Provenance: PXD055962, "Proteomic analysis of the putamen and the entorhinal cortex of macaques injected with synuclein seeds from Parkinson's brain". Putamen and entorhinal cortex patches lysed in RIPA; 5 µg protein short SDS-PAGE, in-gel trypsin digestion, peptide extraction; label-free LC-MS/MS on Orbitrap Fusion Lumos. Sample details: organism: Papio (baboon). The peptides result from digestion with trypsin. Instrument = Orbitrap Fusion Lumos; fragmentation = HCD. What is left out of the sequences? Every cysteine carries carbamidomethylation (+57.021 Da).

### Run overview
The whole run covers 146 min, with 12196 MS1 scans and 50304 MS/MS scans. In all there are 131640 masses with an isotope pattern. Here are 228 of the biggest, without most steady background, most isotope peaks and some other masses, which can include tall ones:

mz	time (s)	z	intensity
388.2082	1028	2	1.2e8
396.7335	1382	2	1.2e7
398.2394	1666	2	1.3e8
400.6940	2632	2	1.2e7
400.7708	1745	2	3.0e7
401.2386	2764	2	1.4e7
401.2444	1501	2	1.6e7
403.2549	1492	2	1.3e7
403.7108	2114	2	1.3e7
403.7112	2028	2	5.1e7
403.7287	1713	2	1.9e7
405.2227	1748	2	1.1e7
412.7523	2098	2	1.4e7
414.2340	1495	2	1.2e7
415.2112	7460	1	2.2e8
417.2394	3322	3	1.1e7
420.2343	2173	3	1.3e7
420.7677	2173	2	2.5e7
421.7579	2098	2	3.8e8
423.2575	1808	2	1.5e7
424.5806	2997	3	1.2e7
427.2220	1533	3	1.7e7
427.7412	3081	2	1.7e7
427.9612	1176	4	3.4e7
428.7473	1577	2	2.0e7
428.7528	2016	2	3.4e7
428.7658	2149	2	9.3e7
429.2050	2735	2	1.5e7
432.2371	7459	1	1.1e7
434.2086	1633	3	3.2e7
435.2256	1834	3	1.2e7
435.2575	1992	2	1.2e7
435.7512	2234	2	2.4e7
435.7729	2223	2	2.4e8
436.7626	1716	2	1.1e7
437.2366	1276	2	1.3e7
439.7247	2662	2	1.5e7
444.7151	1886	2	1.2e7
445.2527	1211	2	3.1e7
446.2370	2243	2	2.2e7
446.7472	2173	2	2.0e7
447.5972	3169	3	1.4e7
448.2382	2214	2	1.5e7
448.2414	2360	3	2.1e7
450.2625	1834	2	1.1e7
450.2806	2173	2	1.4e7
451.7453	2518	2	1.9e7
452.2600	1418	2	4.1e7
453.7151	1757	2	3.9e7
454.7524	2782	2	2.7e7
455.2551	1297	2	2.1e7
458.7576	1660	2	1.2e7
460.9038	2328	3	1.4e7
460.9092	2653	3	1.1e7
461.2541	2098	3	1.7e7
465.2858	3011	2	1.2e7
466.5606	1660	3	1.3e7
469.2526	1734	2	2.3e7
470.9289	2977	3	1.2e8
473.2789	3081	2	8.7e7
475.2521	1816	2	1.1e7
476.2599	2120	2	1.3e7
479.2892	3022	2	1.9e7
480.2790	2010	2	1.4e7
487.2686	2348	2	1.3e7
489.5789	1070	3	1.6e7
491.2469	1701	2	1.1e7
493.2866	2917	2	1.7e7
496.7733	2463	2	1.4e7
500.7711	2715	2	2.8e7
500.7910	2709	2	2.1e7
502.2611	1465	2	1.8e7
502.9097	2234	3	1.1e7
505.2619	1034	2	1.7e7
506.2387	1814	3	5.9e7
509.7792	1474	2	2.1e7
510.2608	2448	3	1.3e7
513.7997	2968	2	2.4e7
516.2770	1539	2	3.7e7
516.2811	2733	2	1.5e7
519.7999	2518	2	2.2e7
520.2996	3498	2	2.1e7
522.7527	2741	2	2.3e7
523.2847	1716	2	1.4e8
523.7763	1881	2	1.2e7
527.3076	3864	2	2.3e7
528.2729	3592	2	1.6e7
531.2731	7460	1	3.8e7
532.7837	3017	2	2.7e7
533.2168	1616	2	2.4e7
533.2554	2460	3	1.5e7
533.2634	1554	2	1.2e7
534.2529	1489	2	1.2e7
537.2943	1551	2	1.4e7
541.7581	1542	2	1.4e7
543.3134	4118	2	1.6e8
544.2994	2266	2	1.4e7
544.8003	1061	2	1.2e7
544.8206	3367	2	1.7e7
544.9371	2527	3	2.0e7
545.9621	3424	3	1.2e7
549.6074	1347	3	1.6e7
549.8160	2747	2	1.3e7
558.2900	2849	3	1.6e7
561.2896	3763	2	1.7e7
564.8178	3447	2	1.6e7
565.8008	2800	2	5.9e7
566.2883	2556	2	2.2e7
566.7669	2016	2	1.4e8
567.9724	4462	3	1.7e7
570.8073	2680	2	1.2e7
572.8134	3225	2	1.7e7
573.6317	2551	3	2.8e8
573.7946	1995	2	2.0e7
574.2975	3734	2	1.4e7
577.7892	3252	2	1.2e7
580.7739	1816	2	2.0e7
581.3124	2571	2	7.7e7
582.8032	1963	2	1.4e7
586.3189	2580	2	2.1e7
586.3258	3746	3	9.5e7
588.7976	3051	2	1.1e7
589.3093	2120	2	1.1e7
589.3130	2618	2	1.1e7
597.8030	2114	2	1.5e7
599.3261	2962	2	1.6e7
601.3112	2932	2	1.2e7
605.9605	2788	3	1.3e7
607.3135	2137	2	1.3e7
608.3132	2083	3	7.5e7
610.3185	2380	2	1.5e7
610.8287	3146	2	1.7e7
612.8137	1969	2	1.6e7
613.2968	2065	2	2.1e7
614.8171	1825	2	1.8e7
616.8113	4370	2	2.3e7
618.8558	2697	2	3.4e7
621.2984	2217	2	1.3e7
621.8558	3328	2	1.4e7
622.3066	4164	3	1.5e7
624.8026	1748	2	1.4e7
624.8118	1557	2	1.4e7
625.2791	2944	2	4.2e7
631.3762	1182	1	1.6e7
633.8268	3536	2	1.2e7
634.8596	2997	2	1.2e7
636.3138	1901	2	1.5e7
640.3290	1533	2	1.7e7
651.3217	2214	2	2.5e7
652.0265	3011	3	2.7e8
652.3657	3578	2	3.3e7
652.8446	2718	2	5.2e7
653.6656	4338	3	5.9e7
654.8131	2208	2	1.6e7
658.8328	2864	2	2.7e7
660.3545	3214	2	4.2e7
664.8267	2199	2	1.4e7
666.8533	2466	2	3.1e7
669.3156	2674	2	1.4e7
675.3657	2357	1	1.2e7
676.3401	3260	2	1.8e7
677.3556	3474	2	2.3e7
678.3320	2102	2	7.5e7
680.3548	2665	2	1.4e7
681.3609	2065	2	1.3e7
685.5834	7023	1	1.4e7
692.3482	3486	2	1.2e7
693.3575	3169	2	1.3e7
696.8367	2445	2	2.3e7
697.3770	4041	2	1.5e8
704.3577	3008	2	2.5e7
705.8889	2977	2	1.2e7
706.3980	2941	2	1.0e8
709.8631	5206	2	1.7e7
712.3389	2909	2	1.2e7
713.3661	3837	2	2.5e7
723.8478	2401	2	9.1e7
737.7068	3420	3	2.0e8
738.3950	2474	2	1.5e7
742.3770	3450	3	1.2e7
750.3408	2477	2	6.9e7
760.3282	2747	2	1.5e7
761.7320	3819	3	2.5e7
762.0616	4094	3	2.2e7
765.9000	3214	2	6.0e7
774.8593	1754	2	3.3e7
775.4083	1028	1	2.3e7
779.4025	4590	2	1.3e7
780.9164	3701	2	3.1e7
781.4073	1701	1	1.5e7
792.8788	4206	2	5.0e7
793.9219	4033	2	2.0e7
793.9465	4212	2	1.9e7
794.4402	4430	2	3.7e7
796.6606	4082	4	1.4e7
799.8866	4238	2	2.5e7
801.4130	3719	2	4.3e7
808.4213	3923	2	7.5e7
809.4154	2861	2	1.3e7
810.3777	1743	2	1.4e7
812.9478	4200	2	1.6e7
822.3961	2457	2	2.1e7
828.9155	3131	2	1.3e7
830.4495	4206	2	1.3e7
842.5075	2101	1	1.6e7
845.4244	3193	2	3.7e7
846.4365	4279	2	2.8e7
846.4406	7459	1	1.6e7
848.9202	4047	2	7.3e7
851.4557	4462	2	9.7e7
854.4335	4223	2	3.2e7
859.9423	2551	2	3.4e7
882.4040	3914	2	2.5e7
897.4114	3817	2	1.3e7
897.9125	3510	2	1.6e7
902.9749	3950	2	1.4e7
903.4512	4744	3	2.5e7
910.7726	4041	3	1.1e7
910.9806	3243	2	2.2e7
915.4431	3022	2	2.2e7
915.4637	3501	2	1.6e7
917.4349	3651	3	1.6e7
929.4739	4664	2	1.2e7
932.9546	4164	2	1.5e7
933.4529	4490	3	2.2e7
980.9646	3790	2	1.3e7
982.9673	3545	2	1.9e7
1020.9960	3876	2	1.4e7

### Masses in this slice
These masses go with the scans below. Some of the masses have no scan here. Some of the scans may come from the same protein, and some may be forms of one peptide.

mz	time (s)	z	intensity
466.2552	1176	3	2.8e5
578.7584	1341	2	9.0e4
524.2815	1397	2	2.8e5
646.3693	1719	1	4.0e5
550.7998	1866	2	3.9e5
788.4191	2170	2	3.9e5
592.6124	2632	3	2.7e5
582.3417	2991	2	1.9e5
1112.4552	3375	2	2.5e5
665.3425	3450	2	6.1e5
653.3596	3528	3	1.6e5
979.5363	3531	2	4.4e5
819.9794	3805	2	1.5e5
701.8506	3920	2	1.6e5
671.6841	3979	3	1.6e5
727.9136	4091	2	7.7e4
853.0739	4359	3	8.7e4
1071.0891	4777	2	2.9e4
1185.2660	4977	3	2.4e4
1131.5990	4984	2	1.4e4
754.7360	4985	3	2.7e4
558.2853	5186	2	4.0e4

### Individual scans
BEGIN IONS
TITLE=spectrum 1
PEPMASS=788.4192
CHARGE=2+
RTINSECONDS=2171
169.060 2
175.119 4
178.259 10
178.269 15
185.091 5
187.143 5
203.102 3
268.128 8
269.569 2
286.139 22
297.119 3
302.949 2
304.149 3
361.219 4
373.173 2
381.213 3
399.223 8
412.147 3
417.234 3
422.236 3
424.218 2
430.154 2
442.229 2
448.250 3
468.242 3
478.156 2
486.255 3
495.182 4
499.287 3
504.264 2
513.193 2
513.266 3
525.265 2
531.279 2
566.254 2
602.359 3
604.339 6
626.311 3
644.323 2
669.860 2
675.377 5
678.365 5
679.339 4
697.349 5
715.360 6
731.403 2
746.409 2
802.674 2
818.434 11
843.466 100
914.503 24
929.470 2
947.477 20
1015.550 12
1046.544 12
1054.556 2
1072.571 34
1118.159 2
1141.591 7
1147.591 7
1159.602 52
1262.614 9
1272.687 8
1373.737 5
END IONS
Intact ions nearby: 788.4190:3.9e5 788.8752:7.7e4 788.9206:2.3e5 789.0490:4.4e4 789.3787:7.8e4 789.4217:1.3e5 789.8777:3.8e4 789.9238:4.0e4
What each peak is: 175.119 y1, 448.250 y4, 604.339 y6, 675.377 y7, 746.409 y8, 843.466 y9, 422.236 y9++, 914.503 y10, 1015.550 y11, 1072.571 y12, 1159.602 y13, 1272.687 y14, 1373.737 y15, 203.102 b2, 304.149 b3, 417.234 b4, 504.264 b5, 1054.556 y12-H2O, 1141.591 y13-H2O, 678.365 y15-H2O++, 185.091 b2-H2O, 286.139 b3-H2O, 399.223 b4-H2O, 486.255 b5-H2O, 644.323 b7-H2O, 715.360 b8-H2O
Possible sequences: {"TTTLSGTAPAAGVATTR": 0.99}
From: Microtubule-associated protein (MAP4, A0A8I5N5A1, Papio anubis)

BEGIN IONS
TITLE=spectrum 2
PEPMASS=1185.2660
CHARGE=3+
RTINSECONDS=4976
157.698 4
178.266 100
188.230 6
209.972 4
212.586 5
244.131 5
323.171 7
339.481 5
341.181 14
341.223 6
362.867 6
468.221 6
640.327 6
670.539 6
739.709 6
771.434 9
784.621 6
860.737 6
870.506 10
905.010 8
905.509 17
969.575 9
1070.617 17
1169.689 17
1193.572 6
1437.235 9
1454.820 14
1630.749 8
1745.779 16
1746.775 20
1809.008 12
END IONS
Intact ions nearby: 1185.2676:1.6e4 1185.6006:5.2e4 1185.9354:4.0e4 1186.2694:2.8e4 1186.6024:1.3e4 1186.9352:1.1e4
What each peak is: 771.434 y7, 870.506 y8, 969.575 y9, 1070.617 y10, 1169.689 y11, 1454.820 y14, 1809.008 y17, 905.010 y17++, 1437.235 y26++, 1630.749 b14, 1745.779 b15, 341.181 int PDK, 640.327 int PEKGDI, 905.509 y17++ M+1, 1746.775 b15 M+1
Possible sequences: {"[-17.0265]-QQTPDKPSPNMFYIDPEKGDIVTVVSPALLDR": 0.90}
From: Cadherin-13 (CDH13, A0A2I3MEP1, Papio anubis)

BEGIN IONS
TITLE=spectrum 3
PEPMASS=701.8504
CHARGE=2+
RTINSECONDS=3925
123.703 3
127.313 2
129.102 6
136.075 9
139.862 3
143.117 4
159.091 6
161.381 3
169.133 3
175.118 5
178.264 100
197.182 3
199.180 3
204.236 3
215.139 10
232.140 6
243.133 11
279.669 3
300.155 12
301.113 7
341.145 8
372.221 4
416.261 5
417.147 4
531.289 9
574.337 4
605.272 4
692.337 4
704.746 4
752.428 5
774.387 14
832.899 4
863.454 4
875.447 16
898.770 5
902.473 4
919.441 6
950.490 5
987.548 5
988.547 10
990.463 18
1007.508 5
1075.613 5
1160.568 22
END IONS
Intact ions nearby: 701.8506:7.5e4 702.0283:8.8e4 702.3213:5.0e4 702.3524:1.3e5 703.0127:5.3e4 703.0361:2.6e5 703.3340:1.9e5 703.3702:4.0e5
What each peak is: 175.118 y1, 232.140 y2, 416.261 y4, 531.289 y5, 774.387 y7, 990.463 y9, 1160.568 y11, 243.133 b2, 300.155 b3, 215.139 a2, 159.091 W immonium
Possible sequences: {"LEGLDTGWDALGR": 0.99}
From: Spectrin beta chain (SPTB, A0A096NVL3, Papio anubis)

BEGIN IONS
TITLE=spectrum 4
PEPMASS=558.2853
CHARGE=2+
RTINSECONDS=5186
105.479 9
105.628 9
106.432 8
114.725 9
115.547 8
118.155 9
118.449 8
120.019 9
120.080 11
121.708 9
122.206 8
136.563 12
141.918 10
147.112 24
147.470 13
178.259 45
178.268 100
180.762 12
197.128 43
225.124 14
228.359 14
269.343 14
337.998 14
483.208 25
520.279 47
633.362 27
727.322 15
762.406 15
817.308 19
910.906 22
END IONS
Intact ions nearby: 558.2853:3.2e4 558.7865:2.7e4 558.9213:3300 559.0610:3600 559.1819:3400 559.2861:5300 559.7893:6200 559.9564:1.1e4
What each peak is: 147.112 y1, 520.279 y4, 633.362 y5, 762.406 y6, 225.124 b2, 483.208 b4, 197.128 a2
Possible sequences: {"[-17.0265]-QLEEILEMK": 0.99}
From: ELKS/RAB6-interacting/CAST family member 2 (ERC2, A0A096N117, Papio anubis)

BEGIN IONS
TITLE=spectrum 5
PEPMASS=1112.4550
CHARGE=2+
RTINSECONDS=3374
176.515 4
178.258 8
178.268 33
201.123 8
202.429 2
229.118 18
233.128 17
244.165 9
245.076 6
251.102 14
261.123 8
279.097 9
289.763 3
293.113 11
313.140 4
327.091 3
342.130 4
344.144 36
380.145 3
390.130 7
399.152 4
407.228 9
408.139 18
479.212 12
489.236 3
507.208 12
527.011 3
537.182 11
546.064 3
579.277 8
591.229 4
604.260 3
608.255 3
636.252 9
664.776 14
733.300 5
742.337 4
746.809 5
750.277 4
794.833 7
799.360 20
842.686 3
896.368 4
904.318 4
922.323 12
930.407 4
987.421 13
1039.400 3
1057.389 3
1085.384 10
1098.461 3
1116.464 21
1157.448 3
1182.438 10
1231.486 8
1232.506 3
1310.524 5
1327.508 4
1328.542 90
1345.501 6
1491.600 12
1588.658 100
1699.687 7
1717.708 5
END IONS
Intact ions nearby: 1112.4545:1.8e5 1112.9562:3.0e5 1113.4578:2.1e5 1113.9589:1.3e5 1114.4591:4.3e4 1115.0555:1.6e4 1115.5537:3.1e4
What each peak is: 244.165 y2, 407.228 y3, 579.277 y5, 742.337 y6, 799.360 y7, 930.407 y8, 987.421 y9, 1116.464 y10, 1231.486 y11, 1328.542 y12, 664.776 y12++, 1491.600 y13, 1588.658 y14, 794.833 y14++, 1717.708 y15, 229.118 b2, 344.144 b3, 507.208 b4, 636.252 b5, 733.300 b6, 896.368 b7, 1098.461 y10-H2O, 1310.524 y12-H2O, 1699.687 y15-H2O, 201.123 a2, 479.212 a4, 608.255 a5, 233.128 int PY-CO, 245.076 int ED, 251.102 int DY-CO, 261.123 int PY, 279.097 int DY, 293.113 int YE, 342.130 int PDE, 390.130 int EDY-H2O, 399.152 int PDEG, 408.139 int EDY, 537.182 int EDYE
Possible sequences: {"VEDYEPYPDEGMGYGDYPK": 0.99}
From: NADH dehydrogenase [ubiquinone] 1 beta subcomplex subunit 8, mitochondrial (A0A8I5NAR1, Papio anubis)

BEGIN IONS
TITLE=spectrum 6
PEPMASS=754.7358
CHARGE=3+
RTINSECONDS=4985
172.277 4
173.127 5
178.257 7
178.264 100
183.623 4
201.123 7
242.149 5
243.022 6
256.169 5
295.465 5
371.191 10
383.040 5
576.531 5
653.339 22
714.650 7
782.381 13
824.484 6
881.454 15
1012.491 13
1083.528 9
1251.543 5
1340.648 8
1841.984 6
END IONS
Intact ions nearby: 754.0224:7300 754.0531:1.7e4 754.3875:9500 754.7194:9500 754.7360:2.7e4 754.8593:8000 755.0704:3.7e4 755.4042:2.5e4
What each peak is: 653.339 y5, 782.381 y6, 881.454 y7, 1012.491 y8, 1083.528 y9, 242.149 b2, 371.191 b3, 824.484 b7
Possible sequences: {"LQEIQLVGGQLAMVEPYAFR": 0.90}
From: Leucine rich repeat and Ig domain containing 1 (LINGO1, A0A096NMU9, Papio anubis)

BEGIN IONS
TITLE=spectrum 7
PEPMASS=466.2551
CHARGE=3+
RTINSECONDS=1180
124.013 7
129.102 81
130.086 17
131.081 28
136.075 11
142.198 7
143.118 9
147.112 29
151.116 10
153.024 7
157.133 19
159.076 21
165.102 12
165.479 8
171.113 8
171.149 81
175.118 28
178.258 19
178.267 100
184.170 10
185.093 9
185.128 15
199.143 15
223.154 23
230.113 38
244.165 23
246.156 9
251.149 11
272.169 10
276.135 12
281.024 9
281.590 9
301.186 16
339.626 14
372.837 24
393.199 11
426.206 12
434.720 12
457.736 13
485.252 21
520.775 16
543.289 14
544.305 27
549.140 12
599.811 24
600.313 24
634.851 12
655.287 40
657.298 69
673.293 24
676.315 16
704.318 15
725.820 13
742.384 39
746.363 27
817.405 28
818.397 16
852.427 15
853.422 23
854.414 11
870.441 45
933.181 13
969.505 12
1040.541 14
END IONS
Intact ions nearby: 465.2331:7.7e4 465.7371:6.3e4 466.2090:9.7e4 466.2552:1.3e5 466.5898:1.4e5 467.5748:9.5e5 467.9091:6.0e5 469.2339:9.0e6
What each peak is: 147.112 y1, 543.289 y5, 742.384 y7, 870.441 y8, 969.505 y9, 485.252 y9++, 1040.541 y10, 520.775 y10++, 599.811 y12++, 199.143 b2, 129.102 y1-H2O, 130.086 y1-NH3, 301.186 y3-H2O, 852.427 y8-H2O, 853.422 y8-NH3, 171.149 a2, 230.113 int SAA, 600.313 y12++ M+1
Possible sequences: {"VVSAAVQAQHSATK": 0.99}
From: RAB3 GTPase activating non-catalytic protein subunit 2 (RAB3GAP2, A0A096MSR7, Papio anubis)

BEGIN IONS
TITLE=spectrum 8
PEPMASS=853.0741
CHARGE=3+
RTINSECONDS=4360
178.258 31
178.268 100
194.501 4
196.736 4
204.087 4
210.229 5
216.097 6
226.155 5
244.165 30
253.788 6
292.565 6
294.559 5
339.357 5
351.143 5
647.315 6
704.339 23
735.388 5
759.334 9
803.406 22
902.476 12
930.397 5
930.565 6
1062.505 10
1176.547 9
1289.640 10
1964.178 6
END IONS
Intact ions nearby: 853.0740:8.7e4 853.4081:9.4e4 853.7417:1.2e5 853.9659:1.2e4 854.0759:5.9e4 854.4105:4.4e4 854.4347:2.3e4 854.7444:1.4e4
What each peak is: 244.165 y2, 647.315 y6, 704.339 y7, 803.406 y8, 902.476 y9, 1062.505 y10, 1176.547 y11, 1289.640 y12, 216.097 b2, 226.155 y2-H2O, 759.334 b7-H2O
Possible sequences: {"SQTESMLISGYALNCVVGSQGMPK": 0.90}
From: T-complex protein 1 subunit alpha (A0A096MSH4, Papio anubis)

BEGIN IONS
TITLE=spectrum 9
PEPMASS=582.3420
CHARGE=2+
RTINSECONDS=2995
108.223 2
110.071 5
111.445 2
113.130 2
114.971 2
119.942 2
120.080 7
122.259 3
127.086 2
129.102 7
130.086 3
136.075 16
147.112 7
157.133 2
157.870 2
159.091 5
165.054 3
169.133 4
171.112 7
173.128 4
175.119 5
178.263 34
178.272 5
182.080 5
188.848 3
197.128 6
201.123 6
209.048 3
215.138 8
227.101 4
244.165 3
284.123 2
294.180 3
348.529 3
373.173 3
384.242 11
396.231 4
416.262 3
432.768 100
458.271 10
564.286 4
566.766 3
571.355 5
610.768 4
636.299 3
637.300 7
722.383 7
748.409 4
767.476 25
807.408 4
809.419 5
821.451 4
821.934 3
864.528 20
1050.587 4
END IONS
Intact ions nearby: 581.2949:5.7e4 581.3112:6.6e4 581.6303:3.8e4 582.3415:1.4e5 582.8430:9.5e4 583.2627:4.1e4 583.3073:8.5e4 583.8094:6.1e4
What each peak is: 175.119 y1, 458.271 y4, 571.355 y5, 767.476 y7, 384.242 y7++, 864.528 y8, 432.768 y8++, 1050.587 y10, 171.112 b2, 169.133 int PV-CO, 197.128 int PV, 227.101 int EP, 284.123 int GEP, 294.180 int PPV
Possible sequences: {"LGEPPVLPVSR": 0.99}
From: Extracellular leucine rich repeat and fibronectin type III domain containing 2 (ELFN2, A0A096MLG0, Papio anubis)

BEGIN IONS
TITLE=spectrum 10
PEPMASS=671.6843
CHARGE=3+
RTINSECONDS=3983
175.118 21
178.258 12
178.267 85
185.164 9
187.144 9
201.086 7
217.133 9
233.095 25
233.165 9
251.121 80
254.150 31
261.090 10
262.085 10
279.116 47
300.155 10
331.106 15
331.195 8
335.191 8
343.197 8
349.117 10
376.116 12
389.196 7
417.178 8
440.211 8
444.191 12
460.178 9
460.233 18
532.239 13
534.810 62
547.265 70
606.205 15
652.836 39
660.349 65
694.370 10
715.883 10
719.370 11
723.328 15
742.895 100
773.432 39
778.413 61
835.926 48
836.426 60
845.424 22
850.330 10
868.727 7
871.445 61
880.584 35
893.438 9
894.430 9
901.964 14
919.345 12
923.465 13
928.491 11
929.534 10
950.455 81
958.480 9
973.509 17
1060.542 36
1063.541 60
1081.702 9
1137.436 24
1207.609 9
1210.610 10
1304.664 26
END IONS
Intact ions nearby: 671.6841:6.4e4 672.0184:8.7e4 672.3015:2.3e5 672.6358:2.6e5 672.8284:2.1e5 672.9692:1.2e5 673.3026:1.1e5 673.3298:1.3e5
What each peak is: 175.118 y1, 534.810 y9++, 694.370 y12++, 742.895 y13++, 778.413 y14++, 835.926 y15++, 871.445 y16++, 343.197 b4, 254.150 b3-H2O, 440.211 b5-H2O, 300.155 int IAD, 417.178 int PGFD, 836.426 y15++ M+1
Possible sequences: {"GTIADAPGFDPLRDAEVLR": 0.90}
From: Annexin (ANXA11, A0A8I5P103, Papio anubis)

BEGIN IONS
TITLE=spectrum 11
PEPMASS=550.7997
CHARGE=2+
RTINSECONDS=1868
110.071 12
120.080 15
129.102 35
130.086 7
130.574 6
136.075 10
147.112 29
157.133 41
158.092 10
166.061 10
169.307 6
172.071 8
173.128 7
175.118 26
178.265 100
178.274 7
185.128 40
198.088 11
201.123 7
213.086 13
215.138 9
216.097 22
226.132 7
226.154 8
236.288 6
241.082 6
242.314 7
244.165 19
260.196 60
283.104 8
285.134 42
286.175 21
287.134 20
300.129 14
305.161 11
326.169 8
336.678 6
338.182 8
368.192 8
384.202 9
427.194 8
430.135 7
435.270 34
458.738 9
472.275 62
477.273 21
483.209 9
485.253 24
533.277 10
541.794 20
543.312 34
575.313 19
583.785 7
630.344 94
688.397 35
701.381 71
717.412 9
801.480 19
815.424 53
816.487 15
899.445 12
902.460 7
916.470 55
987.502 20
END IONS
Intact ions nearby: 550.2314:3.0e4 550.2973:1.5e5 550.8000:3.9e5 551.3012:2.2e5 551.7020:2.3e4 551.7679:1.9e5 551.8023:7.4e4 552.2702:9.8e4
What each peak is: 147.112 y1, 260.196 y2, 472.275 y4, 543.312 y5, 630.344 y6, 701.381 y7, 815.424 y8, 916.470 y9, 458.738 y9++, 987.502 y10, 185.128 b2, 286.175 b3, 129.102 y1-H2O, 130.086 y1-NH3, 899.445 y9-NH3, 485.253 y10-H2O++, 157.133 a2, 541.794 p-H2O++, 198.088 int TN-H2O, 213.086 int PD, 216.097 int TN, 287.134 int ATN, 326.169 int PDL
Possible sequences: {"LATNASAPDLK": 0.99}
From: Microtubule-associated protein (MAP4, A0A8I5N5A1, Papio anubis)

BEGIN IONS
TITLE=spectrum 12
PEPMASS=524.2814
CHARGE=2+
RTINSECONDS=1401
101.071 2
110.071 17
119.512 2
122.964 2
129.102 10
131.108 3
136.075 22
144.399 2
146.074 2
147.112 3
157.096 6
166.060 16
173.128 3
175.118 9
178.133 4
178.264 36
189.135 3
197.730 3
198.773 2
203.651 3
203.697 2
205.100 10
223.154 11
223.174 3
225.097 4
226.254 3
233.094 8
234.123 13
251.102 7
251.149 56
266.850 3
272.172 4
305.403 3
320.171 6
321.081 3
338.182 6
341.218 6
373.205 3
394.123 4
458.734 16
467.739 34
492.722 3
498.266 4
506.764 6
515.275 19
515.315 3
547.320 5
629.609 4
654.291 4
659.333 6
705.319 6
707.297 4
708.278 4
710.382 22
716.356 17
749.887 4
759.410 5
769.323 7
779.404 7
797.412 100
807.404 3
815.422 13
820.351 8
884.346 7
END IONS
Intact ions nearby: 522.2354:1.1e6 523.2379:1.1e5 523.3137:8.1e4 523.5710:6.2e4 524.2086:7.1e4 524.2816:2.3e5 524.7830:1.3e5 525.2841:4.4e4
What each peak is: no assignments
Possible sequences: unassigned

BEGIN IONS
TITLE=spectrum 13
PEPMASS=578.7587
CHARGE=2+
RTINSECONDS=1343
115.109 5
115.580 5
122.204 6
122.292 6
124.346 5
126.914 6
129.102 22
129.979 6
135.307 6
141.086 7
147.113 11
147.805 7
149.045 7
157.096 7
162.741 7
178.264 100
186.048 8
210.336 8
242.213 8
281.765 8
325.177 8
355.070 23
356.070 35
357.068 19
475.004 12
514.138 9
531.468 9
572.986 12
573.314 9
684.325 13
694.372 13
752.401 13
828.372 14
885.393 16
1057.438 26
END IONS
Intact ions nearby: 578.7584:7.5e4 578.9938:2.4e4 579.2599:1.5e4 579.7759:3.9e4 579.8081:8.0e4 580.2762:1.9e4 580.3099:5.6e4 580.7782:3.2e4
What each peak is: 147.113 y1, 684.325 y6, 828.372 y8, 885.393 y9, 1057.438 y11, 157.096 b2, 129.102 a2
Possible sequences: {"VGDGGSSSTDFK": 0.99}
From: HECT-type E3 ubiquitin transferase (HUWE1, A0A096MYX9, Papio anubis)

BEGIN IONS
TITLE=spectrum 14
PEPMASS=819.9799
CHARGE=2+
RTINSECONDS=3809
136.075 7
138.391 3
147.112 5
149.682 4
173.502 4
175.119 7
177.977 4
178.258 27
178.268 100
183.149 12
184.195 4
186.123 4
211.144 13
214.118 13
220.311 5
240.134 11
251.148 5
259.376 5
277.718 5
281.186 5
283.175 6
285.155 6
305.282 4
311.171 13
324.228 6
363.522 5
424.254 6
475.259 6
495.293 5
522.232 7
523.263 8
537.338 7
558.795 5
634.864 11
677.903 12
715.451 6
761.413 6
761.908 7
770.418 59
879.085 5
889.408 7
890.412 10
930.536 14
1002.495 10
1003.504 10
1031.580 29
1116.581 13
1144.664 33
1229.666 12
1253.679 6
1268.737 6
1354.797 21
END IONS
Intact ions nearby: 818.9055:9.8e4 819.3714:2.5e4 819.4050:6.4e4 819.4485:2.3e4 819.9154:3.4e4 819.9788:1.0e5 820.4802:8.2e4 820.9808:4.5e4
What each peak is: 175.119 y1, 715.451 y6, 930.536 y8, 1031.580 y9, 1144.664 y10, 1354.797 y12, 677.903 y12++, 214.118 b2, 285.155 b3, 495.293 b5, 186.123 a2, 324.228 int PIL
Possible sequences: {"VNAPILTNTTLNVIR": 0.99}
From: VPS50 subunit of EARP/GARPII complex (VPS50, A0A2I3LUI3, Papio anubis)

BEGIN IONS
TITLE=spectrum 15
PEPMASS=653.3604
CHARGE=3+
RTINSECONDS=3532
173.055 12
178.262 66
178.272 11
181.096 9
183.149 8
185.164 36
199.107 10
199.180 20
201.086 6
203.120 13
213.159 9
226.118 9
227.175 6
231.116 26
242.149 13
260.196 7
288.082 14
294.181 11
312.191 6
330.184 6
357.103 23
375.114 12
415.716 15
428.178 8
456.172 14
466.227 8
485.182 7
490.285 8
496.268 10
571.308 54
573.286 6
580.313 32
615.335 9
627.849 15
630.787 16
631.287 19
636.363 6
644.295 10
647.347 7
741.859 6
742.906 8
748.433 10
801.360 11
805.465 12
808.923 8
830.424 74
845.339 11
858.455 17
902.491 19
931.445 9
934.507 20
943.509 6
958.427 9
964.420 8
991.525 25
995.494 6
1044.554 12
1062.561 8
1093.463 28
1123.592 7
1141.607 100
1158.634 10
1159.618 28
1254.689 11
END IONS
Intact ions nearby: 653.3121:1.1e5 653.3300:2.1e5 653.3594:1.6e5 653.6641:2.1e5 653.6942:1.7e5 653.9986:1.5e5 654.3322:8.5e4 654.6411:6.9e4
What each peak is: 260.196 y2, 490.285 y4, 805.465 y7, 934.507 y8, 1062.561 y9, 1159.618 y10, 580.313 y10++, 227.175 b2, 615.335 b6, 1044.554 y9-H2O, 1141.607 y10-H2O, 571.308 y10-H2O++, 199.180 a2
Possible sequences: {"IITTGELAPQETTITEIK": 0.90}
From: Adenylate kinase isoenzyme 5 (AK5, A0A096N7X5, Papio anubis)
Likely also present: DGDSVMVLPTIPEEEAKK (3+, m/z 653.33): 173.055 b2, 288.082 b3, 375.114 b4, 830.424 y7, 943.509 y8, 1254.689 y11

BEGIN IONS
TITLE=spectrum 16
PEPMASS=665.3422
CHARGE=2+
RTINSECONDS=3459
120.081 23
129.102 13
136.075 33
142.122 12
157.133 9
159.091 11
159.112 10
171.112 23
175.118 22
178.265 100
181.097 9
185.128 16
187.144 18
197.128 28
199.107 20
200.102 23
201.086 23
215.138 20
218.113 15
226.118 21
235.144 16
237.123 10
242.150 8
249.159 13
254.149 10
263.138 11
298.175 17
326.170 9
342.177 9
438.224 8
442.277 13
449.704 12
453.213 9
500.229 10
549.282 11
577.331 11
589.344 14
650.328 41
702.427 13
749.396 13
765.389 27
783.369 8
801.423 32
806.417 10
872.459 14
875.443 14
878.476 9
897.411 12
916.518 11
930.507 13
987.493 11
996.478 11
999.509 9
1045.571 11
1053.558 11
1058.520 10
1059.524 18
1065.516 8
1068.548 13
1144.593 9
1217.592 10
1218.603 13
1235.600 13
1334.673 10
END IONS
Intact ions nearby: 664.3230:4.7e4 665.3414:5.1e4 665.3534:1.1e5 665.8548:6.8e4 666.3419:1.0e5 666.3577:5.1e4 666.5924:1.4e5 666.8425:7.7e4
What each peak is: 175.118 y1, 801.423 y7, 872.459 y8, 987.493 y9, 1058.520 y10, 254.149 b3-H2O, 120.081 F immonium
Possible sequences: {"GTIADAPGFDPLR": 0.90}
From: Annexin (ANXA11, A0A8I5P103, Papio anubis)

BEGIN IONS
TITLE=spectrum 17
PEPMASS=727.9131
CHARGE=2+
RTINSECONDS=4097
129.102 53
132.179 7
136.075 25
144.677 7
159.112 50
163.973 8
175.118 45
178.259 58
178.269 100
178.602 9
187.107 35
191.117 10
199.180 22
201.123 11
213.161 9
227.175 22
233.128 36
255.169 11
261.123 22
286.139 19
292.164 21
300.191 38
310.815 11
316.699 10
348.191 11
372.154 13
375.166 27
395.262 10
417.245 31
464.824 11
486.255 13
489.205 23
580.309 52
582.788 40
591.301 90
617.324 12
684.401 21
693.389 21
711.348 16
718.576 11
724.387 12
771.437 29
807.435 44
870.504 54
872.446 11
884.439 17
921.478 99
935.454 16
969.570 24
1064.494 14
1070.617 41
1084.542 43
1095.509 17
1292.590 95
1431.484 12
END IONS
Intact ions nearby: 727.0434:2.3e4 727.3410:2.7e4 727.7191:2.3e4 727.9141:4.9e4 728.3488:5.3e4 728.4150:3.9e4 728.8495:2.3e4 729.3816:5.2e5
Relative to scan 2, the neutral mass is about 2098.96 Da lighter. The peaks in common include scan 2's y8, y9 and y10.
What each peak is: 175.118 y1, 870.504 y8, 969.570 y9, 1070.617 y10, 286.139 b3, 486.255 b5
Possible sequences: {"GDIVTVVSPALLDR": 0.99}
From: Cadherin-13 (CDH13, A0A2I3MEP1, Papio anubis)

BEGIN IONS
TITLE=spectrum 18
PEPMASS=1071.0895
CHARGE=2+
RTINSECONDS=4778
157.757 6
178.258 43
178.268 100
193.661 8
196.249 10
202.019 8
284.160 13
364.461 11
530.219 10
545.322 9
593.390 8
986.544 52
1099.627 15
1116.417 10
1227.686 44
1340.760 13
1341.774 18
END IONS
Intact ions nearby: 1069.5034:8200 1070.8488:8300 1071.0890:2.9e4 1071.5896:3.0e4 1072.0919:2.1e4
What each peak is: 986.544 y8, 1099.627 y9, 1227.686 y11, 1340.760 y12, 284.160 b3-H2O, 1341.774 y12 M+1
Possible sequences: {"TLSLSGNQLGALPLQLCSLR": 0.60}
From: Leucine-rich repeat-containing protein 57 (LRRC57, A0A096N5I0, Papio anubis), if the peptide is right

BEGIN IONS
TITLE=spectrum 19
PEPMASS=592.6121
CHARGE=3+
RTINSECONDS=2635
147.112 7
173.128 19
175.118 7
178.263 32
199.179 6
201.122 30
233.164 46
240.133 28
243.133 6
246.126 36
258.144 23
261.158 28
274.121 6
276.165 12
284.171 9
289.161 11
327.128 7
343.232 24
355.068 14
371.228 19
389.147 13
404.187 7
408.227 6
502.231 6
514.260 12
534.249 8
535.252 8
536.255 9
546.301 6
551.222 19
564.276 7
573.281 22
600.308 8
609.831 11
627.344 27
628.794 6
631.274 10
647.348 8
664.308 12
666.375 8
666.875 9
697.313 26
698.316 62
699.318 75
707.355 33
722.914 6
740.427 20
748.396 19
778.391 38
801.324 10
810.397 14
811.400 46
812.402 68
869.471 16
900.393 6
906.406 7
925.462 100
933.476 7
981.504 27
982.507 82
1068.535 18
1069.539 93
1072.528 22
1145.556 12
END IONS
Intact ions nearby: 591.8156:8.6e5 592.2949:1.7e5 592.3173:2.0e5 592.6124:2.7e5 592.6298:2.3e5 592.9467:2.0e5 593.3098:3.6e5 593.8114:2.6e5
What each peak is: 147.112 y1, 284.171 y2, 546.301 y4, 647.348 y5, 748.396 y6, 933.476 y8, 1145.556 y10, 573.281 y10++, 274.121 b2, 389.147 b3, 502.231 b4, 631.274 b5, 564.276 y10-H2O++, 628.794 y11-H2O++, 246.126 a2
Possible sequences: {"CIDLEPDNATTYVHK": 0.90}
From: Mitochondrial import receptor subunit TOM70 (A0A096MTQ6, Papio anubis)
Likely also present: IREDILENQLM[+15.9949]DNR (3+, m/z 592.30): 175.118 y1, 289.161 y2, 404.187 y3, 514.260 b4, 551.222 y4, 627.344 b5, 664.308 y5, 740.427 b6, 869.471 b7, 906.406 y7

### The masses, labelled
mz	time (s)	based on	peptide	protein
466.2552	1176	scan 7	VVSAAVQAQHSATK	RAB3GAP2
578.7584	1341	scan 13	VGDGGSSSTDFK	HUWE1
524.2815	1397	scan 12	unassigned	-
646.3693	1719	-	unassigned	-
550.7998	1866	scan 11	LATNASAPDLK	MAP4
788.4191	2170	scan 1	TTTLSGTAPAAGVATTR	MAP4
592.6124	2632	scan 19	CIDLEPDNATTYVHK	Mitochondrial import receptor subunit TOM70 (A0A096MTQ6)
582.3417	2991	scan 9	LGEPPVLPVSR	ELFN2
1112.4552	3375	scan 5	VEDYEPYPDEGMGYGDYPK	NADH dehydrogenase [ubiquinone] 1 beta subcomplex subunit 8, mitochondrial (A0A8I5NAR1)
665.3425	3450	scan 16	GTIADAPGFDPLR	ANXA11
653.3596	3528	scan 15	IITTGELAPQETTITEIK	AK5
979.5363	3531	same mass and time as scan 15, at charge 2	IITTGELAPQETTITEIK	AK5
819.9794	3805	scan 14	VNAPILTNTTLNVIR	VPS50
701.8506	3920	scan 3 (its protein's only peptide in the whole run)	LEGLDTGWDALGR	SPTB (rests on one peptide)
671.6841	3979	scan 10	GTIADAPGFDPLRDAEVLR	ANXA11
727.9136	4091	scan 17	GDIVTVVSPALLDR	CDH13
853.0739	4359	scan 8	SQTESMLISGYALNCVVGSQGMPK	T-complex protein 1 subunit alpha (A0A096MSH4)
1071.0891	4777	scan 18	TLSLSGNQLGALPLQLCSLR (uncertain)	LRRC57, if the peptide is right
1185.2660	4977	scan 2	[-17.0265]-QQTPDKPSPNMFYIDPEKGDIVTVVSPALLDR	CDH13
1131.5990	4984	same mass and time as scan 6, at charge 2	LQEIQLVGGQLAMVEPYAFR	LINGO1
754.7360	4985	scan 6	LQEIQLVGGQLAMVEPYAFR	LINGO1
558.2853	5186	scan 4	[-17.0265]-QLEEILEMK	ERC2

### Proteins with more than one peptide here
- Scans 1 and 11: 2 peptides of Microtubule-associated protein (MAP4, A0A8I5N5A1, Papio anubis). These scans cover residues 1989-2005 and 2040-2050 of its 2290 residues.
- Scans 2 and 17: 2 peptides of Cadherin-13 (CDH13, A0A2I3MEP1, Papio anubis). These scans cover residues 335-366 of its 760 residues.
- Scans 10 and 16: 2 peptides of Annexin (ANXA11, A0A8I5P103, Papio anubis). These scans cover residues 207-225 of its 520 residues.